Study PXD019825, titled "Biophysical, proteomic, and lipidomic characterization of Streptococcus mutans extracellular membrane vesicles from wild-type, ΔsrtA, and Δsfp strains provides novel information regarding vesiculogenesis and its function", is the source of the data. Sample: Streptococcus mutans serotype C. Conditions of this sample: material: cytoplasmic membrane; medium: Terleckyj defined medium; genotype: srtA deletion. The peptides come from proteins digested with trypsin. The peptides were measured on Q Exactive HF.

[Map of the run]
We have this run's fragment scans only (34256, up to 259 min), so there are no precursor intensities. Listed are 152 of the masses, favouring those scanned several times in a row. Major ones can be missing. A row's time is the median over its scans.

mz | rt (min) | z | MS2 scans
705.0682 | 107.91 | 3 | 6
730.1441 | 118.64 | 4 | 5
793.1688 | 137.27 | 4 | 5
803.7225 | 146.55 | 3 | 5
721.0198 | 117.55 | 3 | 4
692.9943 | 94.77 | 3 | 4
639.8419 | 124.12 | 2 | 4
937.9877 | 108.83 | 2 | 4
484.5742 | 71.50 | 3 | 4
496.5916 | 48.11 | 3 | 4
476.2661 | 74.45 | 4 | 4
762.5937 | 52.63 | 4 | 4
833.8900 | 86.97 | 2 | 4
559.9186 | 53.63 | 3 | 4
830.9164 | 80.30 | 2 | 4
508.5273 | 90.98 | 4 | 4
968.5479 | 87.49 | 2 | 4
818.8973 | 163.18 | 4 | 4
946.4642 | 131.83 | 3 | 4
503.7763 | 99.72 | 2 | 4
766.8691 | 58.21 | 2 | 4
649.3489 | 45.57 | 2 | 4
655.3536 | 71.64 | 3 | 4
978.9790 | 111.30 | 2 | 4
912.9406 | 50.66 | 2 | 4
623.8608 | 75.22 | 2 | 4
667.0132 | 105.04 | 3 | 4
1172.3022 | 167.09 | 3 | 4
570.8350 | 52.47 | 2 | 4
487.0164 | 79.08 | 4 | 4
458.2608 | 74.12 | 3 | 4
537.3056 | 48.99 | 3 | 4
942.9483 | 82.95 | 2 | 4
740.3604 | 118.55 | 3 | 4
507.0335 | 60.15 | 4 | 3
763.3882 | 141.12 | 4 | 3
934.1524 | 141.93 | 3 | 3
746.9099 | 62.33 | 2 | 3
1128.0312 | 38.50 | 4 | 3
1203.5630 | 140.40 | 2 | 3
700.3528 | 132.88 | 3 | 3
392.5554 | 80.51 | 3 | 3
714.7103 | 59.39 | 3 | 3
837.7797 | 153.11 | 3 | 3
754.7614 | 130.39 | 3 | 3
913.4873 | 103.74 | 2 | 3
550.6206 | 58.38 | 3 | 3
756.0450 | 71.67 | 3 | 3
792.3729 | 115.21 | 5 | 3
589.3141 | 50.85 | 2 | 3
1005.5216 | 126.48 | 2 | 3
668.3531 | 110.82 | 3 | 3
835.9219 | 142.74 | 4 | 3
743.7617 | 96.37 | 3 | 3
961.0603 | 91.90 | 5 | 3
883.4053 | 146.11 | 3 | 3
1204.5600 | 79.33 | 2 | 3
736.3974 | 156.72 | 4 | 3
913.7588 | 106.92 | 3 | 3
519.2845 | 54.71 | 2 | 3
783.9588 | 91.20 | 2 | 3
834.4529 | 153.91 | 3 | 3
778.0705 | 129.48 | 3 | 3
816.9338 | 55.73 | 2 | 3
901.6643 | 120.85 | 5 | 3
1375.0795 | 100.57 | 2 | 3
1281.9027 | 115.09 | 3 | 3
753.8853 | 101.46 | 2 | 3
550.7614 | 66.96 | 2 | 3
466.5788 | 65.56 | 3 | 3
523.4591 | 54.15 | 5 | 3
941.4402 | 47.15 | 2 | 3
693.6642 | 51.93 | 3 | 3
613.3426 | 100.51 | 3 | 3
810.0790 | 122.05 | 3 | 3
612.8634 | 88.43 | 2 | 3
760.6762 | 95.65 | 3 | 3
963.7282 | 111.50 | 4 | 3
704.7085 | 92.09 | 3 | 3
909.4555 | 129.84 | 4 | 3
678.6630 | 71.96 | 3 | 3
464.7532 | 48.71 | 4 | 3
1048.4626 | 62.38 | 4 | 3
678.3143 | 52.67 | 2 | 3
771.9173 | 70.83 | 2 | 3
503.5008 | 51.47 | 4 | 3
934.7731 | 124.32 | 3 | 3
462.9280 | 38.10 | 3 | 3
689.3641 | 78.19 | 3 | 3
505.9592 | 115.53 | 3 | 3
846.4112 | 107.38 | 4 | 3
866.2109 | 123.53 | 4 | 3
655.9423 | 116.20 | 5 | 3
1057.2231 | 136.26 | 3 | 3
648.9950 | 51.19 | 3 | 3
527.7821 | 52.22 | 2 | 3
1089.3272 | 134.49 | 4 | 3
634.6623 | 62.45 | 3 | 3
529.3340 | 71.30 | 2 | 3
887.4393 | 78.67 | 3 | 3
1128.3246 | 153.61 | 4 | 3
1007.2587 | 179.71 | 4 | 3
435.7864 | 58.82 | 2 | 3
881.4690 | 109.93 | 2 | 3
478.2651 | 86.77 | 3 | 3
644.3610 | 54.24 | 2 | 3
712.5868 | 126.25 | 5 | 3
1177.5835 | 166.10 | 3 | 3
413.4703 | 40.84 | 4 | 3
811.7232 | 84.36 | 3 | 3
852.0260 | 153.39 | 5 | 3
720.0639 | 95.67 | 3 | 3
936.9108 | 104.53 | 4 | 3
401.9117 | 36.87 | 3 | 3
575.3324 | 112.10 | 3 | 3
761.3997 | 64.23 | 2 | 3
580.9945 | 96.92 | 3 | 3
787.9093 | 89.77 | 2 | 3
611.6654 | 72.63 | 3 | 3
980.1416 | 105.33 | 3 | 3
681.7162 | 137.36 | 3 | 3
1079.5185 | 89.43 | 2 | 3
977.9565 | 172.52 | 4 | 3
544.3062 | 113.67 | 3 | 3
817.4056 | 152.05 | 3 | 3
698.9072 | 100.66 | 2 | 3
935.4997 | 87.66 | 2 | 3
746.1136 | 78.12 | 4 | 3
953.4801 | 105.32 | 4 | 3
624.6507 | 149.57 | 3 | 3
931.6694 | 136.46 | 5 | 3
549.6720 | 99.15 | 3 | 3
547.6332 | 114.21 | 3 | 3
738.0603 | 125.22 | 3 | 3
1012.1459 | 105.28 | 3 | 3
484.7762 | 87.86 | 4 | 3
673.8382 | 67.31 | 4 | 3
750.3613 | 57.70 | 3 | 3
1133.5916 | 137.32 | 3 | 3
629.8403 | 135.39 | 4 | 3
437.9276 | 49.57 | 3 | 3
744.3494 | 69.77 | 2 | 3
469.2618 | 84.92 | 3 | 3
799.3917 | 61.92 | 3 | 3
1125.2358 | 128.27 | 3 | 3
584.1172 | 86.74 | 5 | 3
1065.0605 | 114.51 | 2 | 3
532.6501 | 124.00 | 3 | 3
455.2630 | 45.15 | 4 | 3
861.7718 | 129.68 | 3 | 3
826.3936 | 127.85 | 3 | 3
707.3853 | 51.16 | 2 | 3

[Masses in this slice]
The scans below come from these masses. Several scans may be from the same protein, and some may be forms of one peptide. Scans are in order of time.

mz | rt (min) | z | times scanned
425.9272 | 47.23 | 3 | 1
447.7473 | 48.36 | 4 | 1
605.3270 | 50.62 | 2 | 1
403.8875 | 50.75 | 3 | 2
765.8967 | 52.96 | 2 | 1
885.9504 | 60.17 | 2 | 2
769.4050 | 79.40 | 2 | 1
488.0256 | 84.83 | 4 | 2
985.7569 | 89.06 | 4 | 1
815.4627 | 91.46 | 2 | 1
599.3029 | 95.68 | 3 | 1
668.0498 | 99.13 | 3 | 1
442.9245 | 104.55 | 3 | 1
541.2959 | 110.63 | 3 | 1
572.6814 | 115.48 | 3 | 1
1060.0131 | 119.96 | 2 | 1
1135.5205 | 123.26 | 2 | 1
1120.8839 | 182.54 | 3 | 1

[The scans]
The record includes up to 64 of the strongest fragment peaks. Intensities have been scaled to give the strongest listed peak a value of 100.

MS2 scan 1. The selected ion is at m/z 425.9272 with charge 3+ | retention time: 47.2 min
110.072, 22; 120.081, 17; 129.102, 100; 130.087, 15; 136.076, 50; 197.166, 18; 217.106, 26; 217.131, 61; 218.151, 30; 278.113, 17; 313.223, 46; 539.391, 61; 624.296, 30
What it could be:
- KAIIILNYEAK	90%
Source protein: DUF4230 domain-containing protein (IGS65_009365, A0AAX1K285)
Assigned peaks: 218.151 = y2; 624.296 = y5; 313.223 = b3; 539.391 = b5; 129.102 = y1-H2O; 130.087 = y1-NH3; 278.113 = int NY; 136.076 = Imm-Y

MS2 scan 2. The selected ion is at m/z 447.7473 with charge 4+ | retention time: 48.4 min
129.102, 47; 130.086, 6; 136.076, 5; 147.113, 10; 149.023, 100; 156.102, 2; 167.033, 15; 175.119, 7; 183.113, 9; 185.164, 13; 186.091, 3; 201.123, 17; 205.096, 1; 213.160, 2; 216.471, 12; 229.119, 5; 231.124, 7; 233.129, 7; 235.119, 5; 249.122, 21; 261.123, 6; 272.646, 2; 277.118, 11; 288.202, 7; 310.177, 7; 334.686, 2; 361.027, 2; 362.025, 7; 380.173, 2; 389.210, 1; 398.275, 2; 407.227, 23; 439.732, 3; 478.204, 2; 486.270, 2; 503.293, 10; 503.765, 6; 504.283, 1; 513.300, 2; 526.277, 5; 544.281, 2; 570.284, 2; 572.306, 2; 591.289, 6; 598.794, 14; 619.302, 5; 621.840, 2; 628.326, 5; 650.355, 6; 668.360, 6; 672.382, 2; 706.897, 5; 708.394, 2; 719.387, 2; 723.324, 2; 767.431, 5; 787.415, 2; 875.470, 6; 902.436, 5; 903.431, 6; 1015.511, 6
What it could be:
- FEVIGVKLDDKHPYK	99%
Source protein: DUF4230 domain-containing protein (IGS65_009365, A0AAX1K285)
Assigned peaks: 147.113 = y1; 310.177 = y2; 407.227 = y3; 544.281 = y4; 272.646 = y4^2; 672.382 = y5; 787.415 = y6; 902.436 = y7; 1015.511 = y8; 572.306 = y9^2; 621.840 = y10^2; 650.355 = y11^2; 706.897 = y12^2; 277.118 = b2; 129.102 = y1-H2O; 130.086 = y1-NH3; 526.277 = y4-H2O; 249.122 = a2; 398.275 = int IGVK; 136.076 = Imm-Y

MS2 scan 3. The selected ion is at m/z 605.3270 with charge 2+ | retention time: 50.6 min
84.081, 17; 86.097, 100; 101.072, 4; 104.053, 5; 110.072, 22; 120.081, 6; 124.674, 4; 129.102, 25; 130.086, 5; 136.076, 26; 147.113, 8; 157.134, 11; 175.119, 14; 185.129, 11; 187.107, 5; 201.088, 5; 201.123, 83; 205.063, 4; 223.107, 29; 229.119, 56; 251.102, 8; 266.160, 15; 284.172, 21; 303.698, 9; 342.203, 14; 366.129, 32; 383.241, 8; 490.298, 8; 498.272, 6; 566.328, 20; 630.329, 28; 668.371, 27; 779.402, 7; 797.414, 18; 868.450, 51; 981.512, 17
What it could be:
- DIIAEGLDVHK	99%
Source protein: Oligopeptide transport ATP-binding protein OppF (oppF, P72479)
Assigned peaks: 147.113 = y1; 284.172 = y2; 383.241 = y3; 498.272 = y4; 668.371 = y6; 797.414 = y7; 868.450 = y8; 229.119 = b2; 342.203 = b3; 129.102 = y1-H2O; 130.086 = y1-NH3; 266.160 = y2-H2O; 779.402 = y7-H2O; 201.123 = a2; 157.134 = int IA-CO; 185.129 = int IA; 201.088 = int AE; 84.081 = Imm-K-NH3; 86.097 = Imm-L/I; 110.072 = Imm-H

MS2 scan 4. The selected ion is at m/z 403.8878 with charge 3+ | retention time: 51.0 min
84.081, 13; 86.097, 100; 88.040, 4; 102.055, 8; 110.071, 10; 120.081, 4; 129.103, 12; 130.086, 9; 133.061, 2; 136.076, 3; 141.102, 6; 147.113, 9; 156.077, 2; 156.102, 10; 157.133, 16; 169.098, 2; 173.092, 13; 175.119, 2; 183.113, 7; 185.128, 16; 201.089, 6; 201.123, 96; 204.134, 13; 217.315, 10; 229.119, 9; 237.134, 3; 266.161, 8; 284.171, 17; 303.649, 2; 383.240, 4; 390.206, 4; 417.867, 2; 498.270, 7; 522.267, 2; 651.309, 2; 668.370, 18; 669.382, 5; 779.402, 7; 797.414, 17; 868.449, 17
Same neutral mass as scan 3, in a different charge state and at about the same time. Shared peaks include that scan's b2, y1, y2, y3, y4, y6, y7 and y8.
What it could be:
- DIIAEGLDVHK	99%
Source protein: Oligopeptide transport ATP-binding protein OppF (oppF, P72479)
Assigned peaks: 147.113 = y1; 284.171 = y2; 383.240 = y3; 498.270 = y4; 668.370 = y6; 797.414 = y7; 868.449 = y8; 229.119 = b2; 129.103 = y1-H2O; 130.086 = y1-NH3; 266.161 = y2-H2O; 779.402 = y7-H2O; 390.206 = y7-H2O^2; 88.040 = a1; 201.123 = a2; 157.133 = int IA-CO; 173.092 = int AE-CO; 185.128 = int IA; 201.089 = int AE; 237.134 = int VH; 84.081 = Imm-K-NH3; 86.097 = Imm-L/I; 102.055 = Imm-E; 110.071 = Imm-H

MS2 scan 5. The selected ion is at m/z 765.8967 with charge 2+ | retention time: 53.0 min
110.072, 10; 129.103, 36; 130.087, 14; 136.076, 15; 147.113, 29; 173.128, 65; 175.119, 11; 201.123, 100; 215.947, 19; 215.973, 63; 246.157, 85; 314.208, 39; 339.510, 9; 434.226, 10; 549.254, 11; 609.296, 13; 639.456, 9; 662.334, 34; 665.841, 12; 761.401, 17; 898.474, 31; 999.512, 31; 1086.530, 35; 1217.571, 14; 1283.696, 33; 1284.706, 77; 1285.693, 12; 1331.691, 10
What it could be:
- SILMSTHVLDSAEK	99%
Source protein: ABC transporter ATP-binding protein (IGS65_005805, A0AAX1K0Q1)
Assigned peaks: 147.113 = y1; 434.226 = y4; 549.254 = y5; 662.334 = y6; 761.401 = y7; 898.474 = y8; 999.512 = y9; 1086.530 = y10; 1217.571 = y11; 609.296 = y11^2; 665.841 = y12^2; 201.123 = b2; 314.208 = b3; 129.103 = y1-H2O; 130.087 = y1-NH3; 173.128 = a2; 110.072 = Imm-H

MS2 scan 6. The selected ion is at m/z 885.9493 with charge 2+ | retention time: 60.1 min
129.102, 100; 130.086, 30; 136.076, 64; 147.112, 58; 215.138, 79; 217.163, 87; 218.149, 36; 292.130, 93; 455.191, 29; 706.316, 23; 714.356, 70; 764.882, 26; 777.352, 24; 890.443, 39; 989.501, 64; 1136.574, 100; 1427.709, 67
What it could be:
- EITPGHFVLATEEEAK	99%
Source protein: Oligopeptide transport ATP-binding protein OppF (oppF, P72479)
Assigned peaks: 147.112 = y1; 218.149 = y2; 706.316 = y6; 777.352 = y7; 890.443 = y8; 989.501 = y9; 1136.574 = y10; 1427.709 = y13; 714.356 = y13^2; 764.882 = y14^2; 129.102 = y1-H2O; 130.086 = y1-NH3; 215.138 = a2

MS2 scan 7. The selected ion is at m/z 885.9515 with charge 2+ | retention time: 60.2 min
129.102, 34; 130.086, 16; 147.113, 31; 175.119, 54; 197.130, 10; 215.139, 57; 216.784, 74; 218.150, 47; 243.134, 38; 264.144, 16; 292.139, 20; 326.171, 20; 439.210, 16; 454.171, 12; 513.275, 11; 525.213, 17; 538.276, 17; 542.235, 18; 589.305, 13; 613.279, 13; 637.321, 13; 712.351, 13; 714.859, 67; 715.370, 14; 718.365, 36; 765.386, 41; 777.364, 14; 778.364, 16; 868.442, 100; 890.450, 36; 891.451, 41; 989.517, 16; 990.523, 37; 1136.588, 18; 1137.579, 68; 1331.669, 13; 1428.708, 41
Same precursor as scan 6 and at about the same time. Recurring here: that scan's y1, y2, y7, y8, y9 and y10.
What it could be:
- EITPGHFVLATEEEAK	99%
Source protein: Oligopeptide transport ATP-binding protein OppF (oppF, P72479)
Assigned peaks: 147.113 = y1; 218.150 = y2; 777.364 = y7; 890.450 = y8; 989.517 = y9; 1136.588 = y10; 637.321 = y11^2; 243.134 = b2; 129.102 = y1-H2O; 130.086 = y1-NH3; 326.171 = b3-H2O; 215.139 = a2; 292.139 = int PGH; 439.210 = int PGHF; 538.276 = int PGHFV

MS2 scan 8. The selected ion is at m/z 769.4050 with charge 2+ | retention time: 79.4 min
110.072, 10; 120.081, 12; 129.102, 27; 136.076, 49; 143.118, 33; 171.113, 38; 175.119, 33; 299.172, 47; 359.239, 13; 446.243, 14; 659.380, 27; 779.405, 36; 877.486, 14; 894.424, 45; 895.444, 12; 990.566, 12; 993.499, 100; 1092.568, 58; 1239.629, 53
What it could be:
- AVQFVVDQYEALR	99%
Source protein: Bacitracin synthetase 1 BacA (bacA1, Q8DTJ5)
Assigned peaks: 175.119 = y1; 359.239 = y3; 779.405 = y6; 894.424 = y7; 993.499 = y8; 1092.568 = y9; 1239.629 = y10; 171.113 = b2; 299.172 = b3; 446.243 = b4; 143.118 = a2; 120.081 = Imm-F; 136.076 = Imm-Y

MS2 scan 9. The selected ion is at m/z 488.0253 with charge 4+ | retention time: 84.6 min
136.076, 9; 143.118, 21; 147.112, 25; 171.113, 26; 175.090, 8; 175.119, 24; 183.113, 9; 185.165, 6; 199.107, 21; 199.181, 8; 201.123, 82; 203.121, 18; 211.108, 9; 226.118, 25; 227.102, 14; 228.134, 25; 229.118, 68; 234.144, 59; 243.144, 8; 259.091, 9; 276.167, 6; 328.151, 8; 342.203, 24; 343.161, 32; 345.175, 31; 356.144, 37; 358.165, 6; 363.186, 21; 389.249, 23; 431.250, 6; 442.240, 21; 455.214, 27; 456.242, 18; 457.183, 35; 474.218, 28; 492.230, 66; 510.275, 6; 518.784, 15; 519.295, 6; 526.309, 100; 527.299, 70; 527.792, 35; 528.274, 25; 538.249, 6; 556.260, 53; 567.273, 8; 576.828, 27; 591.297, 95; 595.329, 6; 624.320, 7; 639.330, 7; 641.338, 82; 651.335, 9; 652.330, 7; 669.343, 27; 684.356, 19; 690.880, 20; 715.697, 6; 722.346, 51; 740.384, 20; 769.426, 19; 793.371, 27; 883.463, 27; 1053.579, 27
What it could be:
- VQDLLDLVGLNKDHLTR	99%
Source protein: Oligopeptide transport ATP-binding protein OppF (oppF, P72479)
Assigned peaks: 175.119 = y1; 276.167 = y2; 389.249 = y3; 526.309 = y4; 641.338 = y5; 769.426 = y6; 883.463 = y7; 442.240 = y7^2; 1053.579 = y9; 527.299 = y9^2; 576.828 = y10^2; 690.880 = y12^2; 228.134 = b2; 343.161 = b3; 456.242 = b4; 684.356 = b6; 518.784 = y9-NH3^2; 211.108 = b2-NH3; 342.203 = int DLL
Probable co-eluting peptide: TPEEVLAMVEESK (3+, m/z 487.91): 147.112 = y1; 199.107 = b2; 234.144 = y2; 328.151 = b3; 363.186 = y3; 492.230 = y4; 556.260 = b5; 591.297 = y5; 669.343 = b6; 740.384 = b7; 793.371 = y7

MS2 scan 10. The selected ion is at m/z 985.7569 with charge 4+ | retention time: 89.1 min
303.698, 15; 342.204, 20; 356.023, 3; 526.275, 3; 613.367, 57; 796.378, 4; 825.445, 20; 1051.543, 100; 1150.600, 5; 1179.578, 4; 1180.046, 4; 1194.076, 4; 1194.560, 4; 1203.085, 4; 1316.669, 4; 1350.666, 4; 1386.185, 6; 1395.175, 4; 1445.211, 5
What it could be:
- IVEIGTSDEVYHHPIHPYTQSLLSAVPEPDPVLER via the M+2 peak	55%
Source protein: Oligopeptide transport ATP-binding protein OppF (oppF, P72479), if the peptide is right
Assigned peaks: 825.445 = y7; 1051.543 = y9; 526.275 = y9^2; 1150.600 = y10; 342.204 = b3; 613.367 = b6; 1194.076 = b21-NH3^2; 1350.666 = b24-NH3^2; 1386.185 = b25-NH3^2

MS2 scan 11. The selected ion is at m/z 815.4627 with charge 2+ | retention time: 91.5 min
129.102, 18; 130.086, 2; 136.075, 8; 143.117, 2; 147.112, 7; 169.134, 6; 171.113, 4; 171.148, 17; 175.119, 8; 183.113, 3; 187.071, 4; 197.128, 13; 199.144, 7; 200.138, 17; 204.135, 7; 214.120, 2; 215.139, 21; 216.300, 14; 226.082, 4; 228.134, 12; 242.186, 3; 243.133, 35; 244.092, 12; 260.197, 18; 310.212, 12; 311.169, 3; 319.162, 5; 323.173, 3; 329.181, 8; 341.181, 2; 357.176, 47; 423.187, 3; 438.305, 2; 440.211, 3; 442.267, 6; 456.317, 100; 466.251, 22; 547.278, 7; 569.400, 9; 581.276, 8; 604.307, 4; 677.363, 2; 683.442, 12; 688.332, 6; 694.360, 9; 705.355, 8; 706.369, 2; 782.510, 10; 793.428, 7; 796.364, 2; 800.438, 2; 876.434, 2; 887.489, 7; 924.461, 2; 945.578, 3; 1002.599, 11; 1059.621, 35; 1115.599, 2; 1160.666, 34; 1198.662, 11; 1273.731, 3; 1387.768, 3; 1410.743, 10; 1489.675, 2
What it could be:
- IENLTGGYVNIPVLK	99%
Source protein: ABC transporter ATP-binding protein (IGS65_005805, A0AAX1K0Q1)
Assigned peaks: 147.112 = y1; 260.197 = y2; 456.317 = y4; 569.400 = y5; 683.442 = y6; 782.510 = y7; 945.578 = y8; 1002.599 = y9; 1059.621 = y10; 1160.666 = y11; 243.133 = b2; 357.176 = b3; 129.102 = y1-H2O; 130.086 = y1-NH3; 242.186 = y2-H2O; 438.305 = y4-H2O; 215.139 = a2; 329.181 = a3; 169.134 = int PV-CO; 197.128 = int PV; 200.138 = int NL-CO; 226.082 = int EN-H2O; 228.134 = int NL; 244.092 = int EN; 310.212 = int IPV; 136.075 = Imm-Y

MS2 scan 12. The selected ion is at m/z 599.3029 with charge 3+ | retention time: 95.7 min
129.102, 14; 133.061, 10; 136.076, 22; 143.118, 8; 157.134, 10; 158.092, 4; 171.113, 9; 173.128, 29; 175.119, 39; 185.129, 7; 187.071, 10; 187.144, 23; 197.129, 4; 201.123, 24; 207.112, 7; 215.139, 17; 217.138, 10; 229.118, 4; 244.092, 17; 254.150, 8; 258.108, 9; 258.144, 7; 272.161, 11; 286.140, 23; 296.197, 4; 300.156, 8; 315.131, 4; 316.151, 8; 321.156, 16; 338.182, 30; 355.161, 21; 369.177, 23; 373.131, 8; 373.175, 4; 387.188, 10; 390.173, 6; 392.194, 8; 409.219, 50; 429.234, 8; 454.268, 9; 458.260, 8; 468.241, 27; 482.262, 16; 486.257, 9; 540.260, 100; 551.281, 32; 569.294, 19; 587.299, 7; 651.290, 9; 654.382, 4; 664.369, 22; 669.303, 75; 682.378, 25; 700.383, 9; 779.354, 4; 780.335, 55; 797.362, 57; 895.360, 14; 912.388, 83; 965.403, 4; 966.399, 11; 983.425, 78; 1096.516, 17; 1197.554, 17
What it could be:
- ISIDGLTLADQEMAYR	99%
Source protein: ABC transporter ATP-binding protein (IGS65_005805, A0AAX1K0Q1)
Assigned peaks: 175.119 = y1; 338.182 = y2; 409.219 = y3; 540.260 = y4; 669.303 = y5; 797.362 = y6; 912.388 = y7; 983.425 = y8; 1096.516 = y9; 1197.554 = y10; 201.123 = b2; 429.234 = b4; 486.257 = b5; 700.383 = b7; 158.092 = y1-NH3; 321.156 = y2-NH3; 392.194 = y3-NH3; 651.290 = y5-H2O; 779.354 = y6-H2O; 780.335 = y6-NH3; 895.360 = y7-NH3; 966.399 = y8-NH3; 296.197 = b3-H2O; 468.241 = b5-H2O; 682.378 = b7-H2O; 173.128 = a2; 458.260 = a5; 143.118 = int GL-CO; 157.134 = int LA-CO; 171.113 = int GL; 185.129 = int LA; 187.071 = int AD; 187.144 = int LT-CO; 197.129 = int LT-H2O; 215.139 = int LT; 229.118 = int ID; 244.092 = int DQ; 254.150 = int GLT-H2O; 258.108 = int QE; 272.161 = int GLT; 286.140 = int IDG; 300.156 = int LAD; 315.131 = int ADQ; 316.151 = int SID; 387.188 = int DGLT; 136.076 = Imm-Y

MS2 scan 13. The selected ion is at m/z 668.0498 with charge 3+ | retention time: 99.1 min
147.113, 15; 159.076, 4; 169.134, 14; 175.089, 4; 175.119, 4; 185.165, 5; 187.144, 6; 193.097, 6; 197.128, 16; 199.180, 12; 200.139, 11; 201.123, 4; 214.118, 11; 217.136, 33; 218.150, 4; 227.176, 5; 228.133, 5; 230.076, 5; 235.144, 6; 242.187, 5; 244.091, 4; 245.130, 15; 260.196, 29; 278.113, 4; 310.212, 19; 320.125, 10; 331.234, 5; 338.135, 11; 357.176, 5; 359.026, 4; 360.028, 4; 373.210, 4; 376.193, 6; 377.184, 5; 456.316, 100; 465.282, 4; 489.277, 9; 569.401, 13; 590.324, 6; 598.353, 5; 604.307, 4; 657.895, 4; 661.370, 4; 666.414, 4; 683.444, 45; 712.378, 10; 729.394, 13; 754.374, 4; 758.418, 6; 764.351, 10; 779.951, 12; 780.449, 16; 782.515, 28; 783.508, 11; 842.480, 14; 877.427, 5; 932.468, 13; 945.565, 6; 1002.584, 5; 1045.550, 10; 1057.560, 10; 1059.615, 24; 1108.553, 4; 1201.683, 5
Against scan 11, the neutral mass is about 372.22 Da heavier. The peaks in common include scan 11's y2, y4, y5, y6, y7, y8, y9 and y10. Moved by the same mass: that scan's b3 to 729.394 (b6 here).
What it could be:
- MLKIENLTGGYVNIPVLK	99%
Source protein: ABC transporter ATP-binding protein (IGS65_005805, A0AAX1K0Q1)
Assigned peaks: 147.113 = y1; 260.196 = y2; 456.316 = y4; 569.401 = y5; 683.444 = y6; 782.515 = y7; 945.565 = y8; 1002.584 = y9; 1059.615 = y10; 245.130 = b2; 729.394 = b6; 842.480 = b7; 1057.560 = b10; 242.187 = y2-H2O; 666.414 = y6-NH3; 235.144 = b4-NH3^2; 712.378 = b6-NH3; 217.136 = a2; 159.076 = int TG; 169.134 = int PV-CO; 197.128 = int PV; 200.139 = int NL-CO; 214.118 = int VN; 228.133 = int NL; 244.091 = int EN; 278.113 = int GGY; 310.212 = int IPV; 357.176 = int IEN

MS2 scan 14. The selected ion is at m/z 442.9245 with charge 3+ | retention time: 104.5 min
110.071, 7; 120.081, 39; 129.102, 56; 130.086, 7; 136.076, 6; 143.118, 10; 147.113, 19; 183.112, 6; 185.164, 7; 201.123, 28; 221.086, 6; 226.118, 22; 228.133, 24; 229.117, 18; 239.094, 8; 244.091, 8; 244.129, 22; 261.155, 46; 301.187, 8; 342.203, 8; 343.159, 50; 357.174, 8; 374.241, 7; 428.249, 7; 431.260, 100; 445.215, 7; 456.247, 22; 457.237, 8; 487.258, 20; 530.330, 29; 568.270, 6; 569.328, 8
Against scan 9, the neutral mass is about 622.32 Da lighter. The peaks in common include that scan's b2, b3 and b4. Shifted by that mass: that scan's y9 to 431.260 (y4 here).
What it could be:
- VQDLLDLVGLNK	99%
Source protein: Oligopeptide transport ATP-binding protein OppF (oppF, P72479)
Assigned peaks: 147.113 = y1; 261.155 = y2; 374.241 = y3; 431.260 = y4; 530.330 = y5; 228.133 = b2; 343.159 = b3; 456.247 = b4; 569.328 = b5; 129.102 = y1-H2O; 130.086 = y1-NH3; 244.129 = y2-NH3; 428.249 = a4; 201.123 = int DL-CO; 229.117 = int DL; 244.091 = int QD; 342.203 = int DLL; 357.174 = int QDL

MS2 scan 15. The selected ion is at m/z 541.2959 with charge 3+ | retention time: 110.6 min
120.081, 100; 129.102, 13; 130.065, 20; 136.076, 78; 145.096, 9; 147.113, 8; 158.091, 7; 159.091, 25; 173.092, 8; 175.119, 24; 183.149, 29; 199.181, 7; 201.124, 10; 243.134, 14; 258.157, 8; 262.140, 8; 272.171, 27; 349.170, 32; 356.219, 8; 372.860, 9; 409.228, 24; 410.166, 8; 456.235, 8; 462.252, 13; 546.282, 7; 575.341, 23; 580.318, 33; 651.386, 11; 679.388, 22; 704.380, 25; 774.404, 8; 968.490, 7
What it could be:
- TAYNIELIELLSDK	99%
Source protein: DNA-directed RNA polymerase subunit epsilon (rpoY, A0AAX1K0I5)
Assigned peaks: 147.113 = y1; 262.140 = y2; 349.170 = y3; 462.252 = y4; 575.341 = y5; 704.380 = y6; 173.092 = b2; 129.102 = y1-H2O; 145.096 = a2; 356.219 = int IEL; 136.076 = Imm-Y

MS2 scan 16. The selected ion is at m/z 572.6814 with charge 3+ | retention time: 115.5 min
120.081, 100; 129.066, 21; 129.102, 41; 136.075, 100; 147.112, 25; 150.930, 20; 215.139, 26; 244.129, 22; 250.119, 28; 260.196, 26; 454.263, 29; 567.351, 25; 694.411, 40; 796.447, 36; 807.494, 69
What it could be:
- KDPLLTQILFSSLIK	99%
Source protein: Bacitracin synthetase 1 BacA (bacA1, Q8DTJ5)
Assigned peaks: 147.112 = y1; 260.196 = y2; 694.411 = y6; 807.494 = y7; 244.129 = b2; 454.263 = b4; 567.351 = b5; 796.447 = b7; 129.102 = y1-H2O; 215.139 = int LT; 120.081 = Imm-F

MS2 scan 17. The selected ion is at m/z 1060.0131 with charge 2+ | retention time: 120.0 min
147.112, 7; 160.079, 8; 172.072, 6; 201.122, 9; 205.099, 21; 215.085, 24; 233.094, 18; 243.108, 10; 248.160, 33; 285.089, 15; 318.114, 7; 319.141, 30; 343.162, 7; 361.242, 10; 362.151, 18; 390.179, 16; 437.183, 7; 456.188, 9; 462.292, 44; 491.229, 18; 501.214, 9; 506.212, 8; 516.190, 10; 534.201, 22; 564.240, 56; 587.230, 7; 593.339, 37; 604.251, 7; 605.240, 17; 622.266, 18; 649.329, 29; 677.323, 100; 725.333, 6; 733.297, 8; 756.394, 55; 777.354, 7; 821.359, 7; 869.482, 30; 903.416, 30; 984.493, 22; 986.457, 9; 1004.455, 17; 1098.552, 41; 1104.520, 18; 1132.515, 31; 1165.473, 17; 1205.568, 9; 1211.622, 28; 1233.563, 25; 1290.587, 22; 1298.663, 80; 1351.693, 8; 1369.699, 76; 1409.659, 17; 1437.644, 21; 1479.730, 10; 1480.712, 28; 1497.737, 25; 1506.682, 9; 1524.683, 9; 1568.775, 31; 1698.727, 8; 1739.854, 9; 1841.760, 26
What it could be:
- MTFGNAQASLNDIYMTLTK	99%
Source protein: ABC transporter ATP-binding protein (IGS65_005805, A0AAX1K0Q1)
Assigned peaks: 147.112 = y1; 248.160 = y2; 361.242 = y3; 462.292 = y4; 593.339 = y5; 756.394 = y6; 869.482 = y7; 984.493 = y8; 1098.552 = y9; 1211.622 = y10; 1298.663 = y11; 1369.699 = y12; 1497.737 = y13; 1568.775 = y14; 1739.854 = y16; 233.094 = b2; 437.183 = b4; 622.266 = b6; 821.359 = b8; 1351.693 = y12-H2O; 1479.730 = y13-H2O; 1480.712 = y13-NH3; 215.085 = b2-H2O; 362.151 = b3-H2O; 534.201 = b5-NH3; 604.251 = b6-H2O; 605.240 = b6-NH3; 733.297 = b7-NH3; 1004.455 = b10-NH3; 205.099 = a2; 172.072 = int GN; 201.122 = int SL; 243.108 = int GNA; 319.141 = int FGN; 343.162 = int LND; 390.179 = int FGNA

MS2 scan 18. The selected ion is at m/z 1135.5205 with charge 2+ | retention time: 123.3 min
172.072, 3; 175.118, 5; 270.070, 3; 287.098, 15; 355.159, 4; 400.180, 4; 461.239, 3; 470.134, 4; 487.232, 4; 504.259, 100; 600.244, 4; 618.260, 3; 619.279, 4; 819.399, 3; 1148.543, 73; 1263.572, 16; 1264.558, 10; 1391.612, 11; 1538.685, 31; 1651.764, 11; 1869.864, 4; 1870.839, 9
What it could be: not identified

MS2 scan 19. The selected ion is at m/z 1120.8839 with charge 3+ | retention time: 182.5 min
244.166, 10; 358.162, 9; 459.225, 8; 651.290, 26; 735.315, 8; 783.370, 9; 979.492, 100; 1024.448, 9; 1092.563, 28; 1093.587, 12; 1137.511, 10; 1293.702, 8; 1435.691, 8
What it could be:
- AQNAHEPEFLQAVEEVFESLIPVFDNYPK	90%
Source protein: Glutamate dehydrogenase (gdhA, A0AAX1K488)
Assigned peaks: 244.166 = y2; 783.370 = y6; 979.492 = y8; 1092.563 = y9; 651.290 = b6; 1024.448 = b9; 1137.511 = b10; 1435.691 = b13; 358.162 = int VEE; 459.225 = int PVFD

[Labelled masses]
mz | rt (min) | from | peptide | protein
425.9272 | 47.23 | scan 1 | KAIIILNYEAK | DUF4230 domain-containing protein (A0AAX1K285)
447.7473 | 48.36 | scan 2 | FEVIGVKLDDKHPYK | DUF4230 domain-containing protein (A0AAX1K285)
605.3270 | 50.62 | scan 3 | DIIAEGLDVHK | oppF
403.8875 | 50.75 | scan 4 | DIIAEGLDVHK | oppF
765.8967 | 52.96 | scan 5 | SILMSTHVLDSAEK | ABC transporter ATP-binding protein (A0AAX1K0Q1)
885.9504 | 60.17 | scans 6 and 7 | EITPGHFVLATEEEAK | oppF
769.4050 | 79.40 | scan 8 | AVQFVVDQYEALR | bacA1
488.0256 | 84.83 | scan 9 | VQDLLDLVGLNKDHLTR | oppF
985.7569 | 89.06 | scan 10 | IVEIGTSDEVYHHPIHPYTQSLLSAVPEPDPVLER via the M+2 peak (uncertain) | oppF, if the peptide is right
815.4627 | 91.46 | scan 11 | IENLTGGYVNIPVLK | ABC transporter ATP-binding protein (A0AAX1K0Q1)
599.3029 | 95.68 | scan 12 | ISIDGLTLADQEMAYR | ABC transporter ATP-binding protein (A0AAX1K0Q1)
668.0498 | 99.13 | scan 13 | MLKIENLTGGYVNIPVLK | ABC transporter ATP-binding protein (A0AAX1K0Q1)
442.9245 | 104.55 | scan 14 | VQDLLDLVGLNK | oppF
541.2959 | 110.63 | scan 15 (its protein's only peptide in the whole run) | TAYNIELIELLSDK | rpoY (rests on one peptide)
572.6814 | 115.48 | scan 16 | KDPLLTQILFSSLIK | bacA1
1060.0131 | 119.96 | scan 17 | MTFGNAQASLNDIYMTLTK | ABC transporter ATP-binding protein (A0AAX1K0Q1)
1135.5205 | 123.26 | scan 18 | no label | -
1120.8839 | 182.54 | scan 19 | AQNAHEPEFLQAVEEVFESLIPVFDNYPK | gdhA

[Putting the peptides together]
- Scans 1 and 2: 2 peptides of DUF4230 domain-containing protein (IGS65_009365, A0AAX1K285). These scans cover residues 88-98 and 122-136 of its 205 residues.
- Scans 3, 4, 6, 7, 9 and 14: 4 peptides of Oligopeptide transport ATP-binding protein OppF (oppF, P72479). These scans cover residues 111-121, 133-149 and 288-303 of its 308 residues. Scan 10 may belong here too.
- Scans 5, 11, 12, 13 and 17: 5 peptides of ABC transporter ATP-binding protein (IGS65_005805, A0AAX1K0Q1). These scans cover residues 1-18, 58-73, 184-197 and 221-239 of its 241 residues.
- Scans 8 and 16: 2 peptides of Bacitracin synthetase 1 BacA (bacA1, Q8DTJ5). These scans cover residues 19-33 and 2314-2326 of its 2724 residues.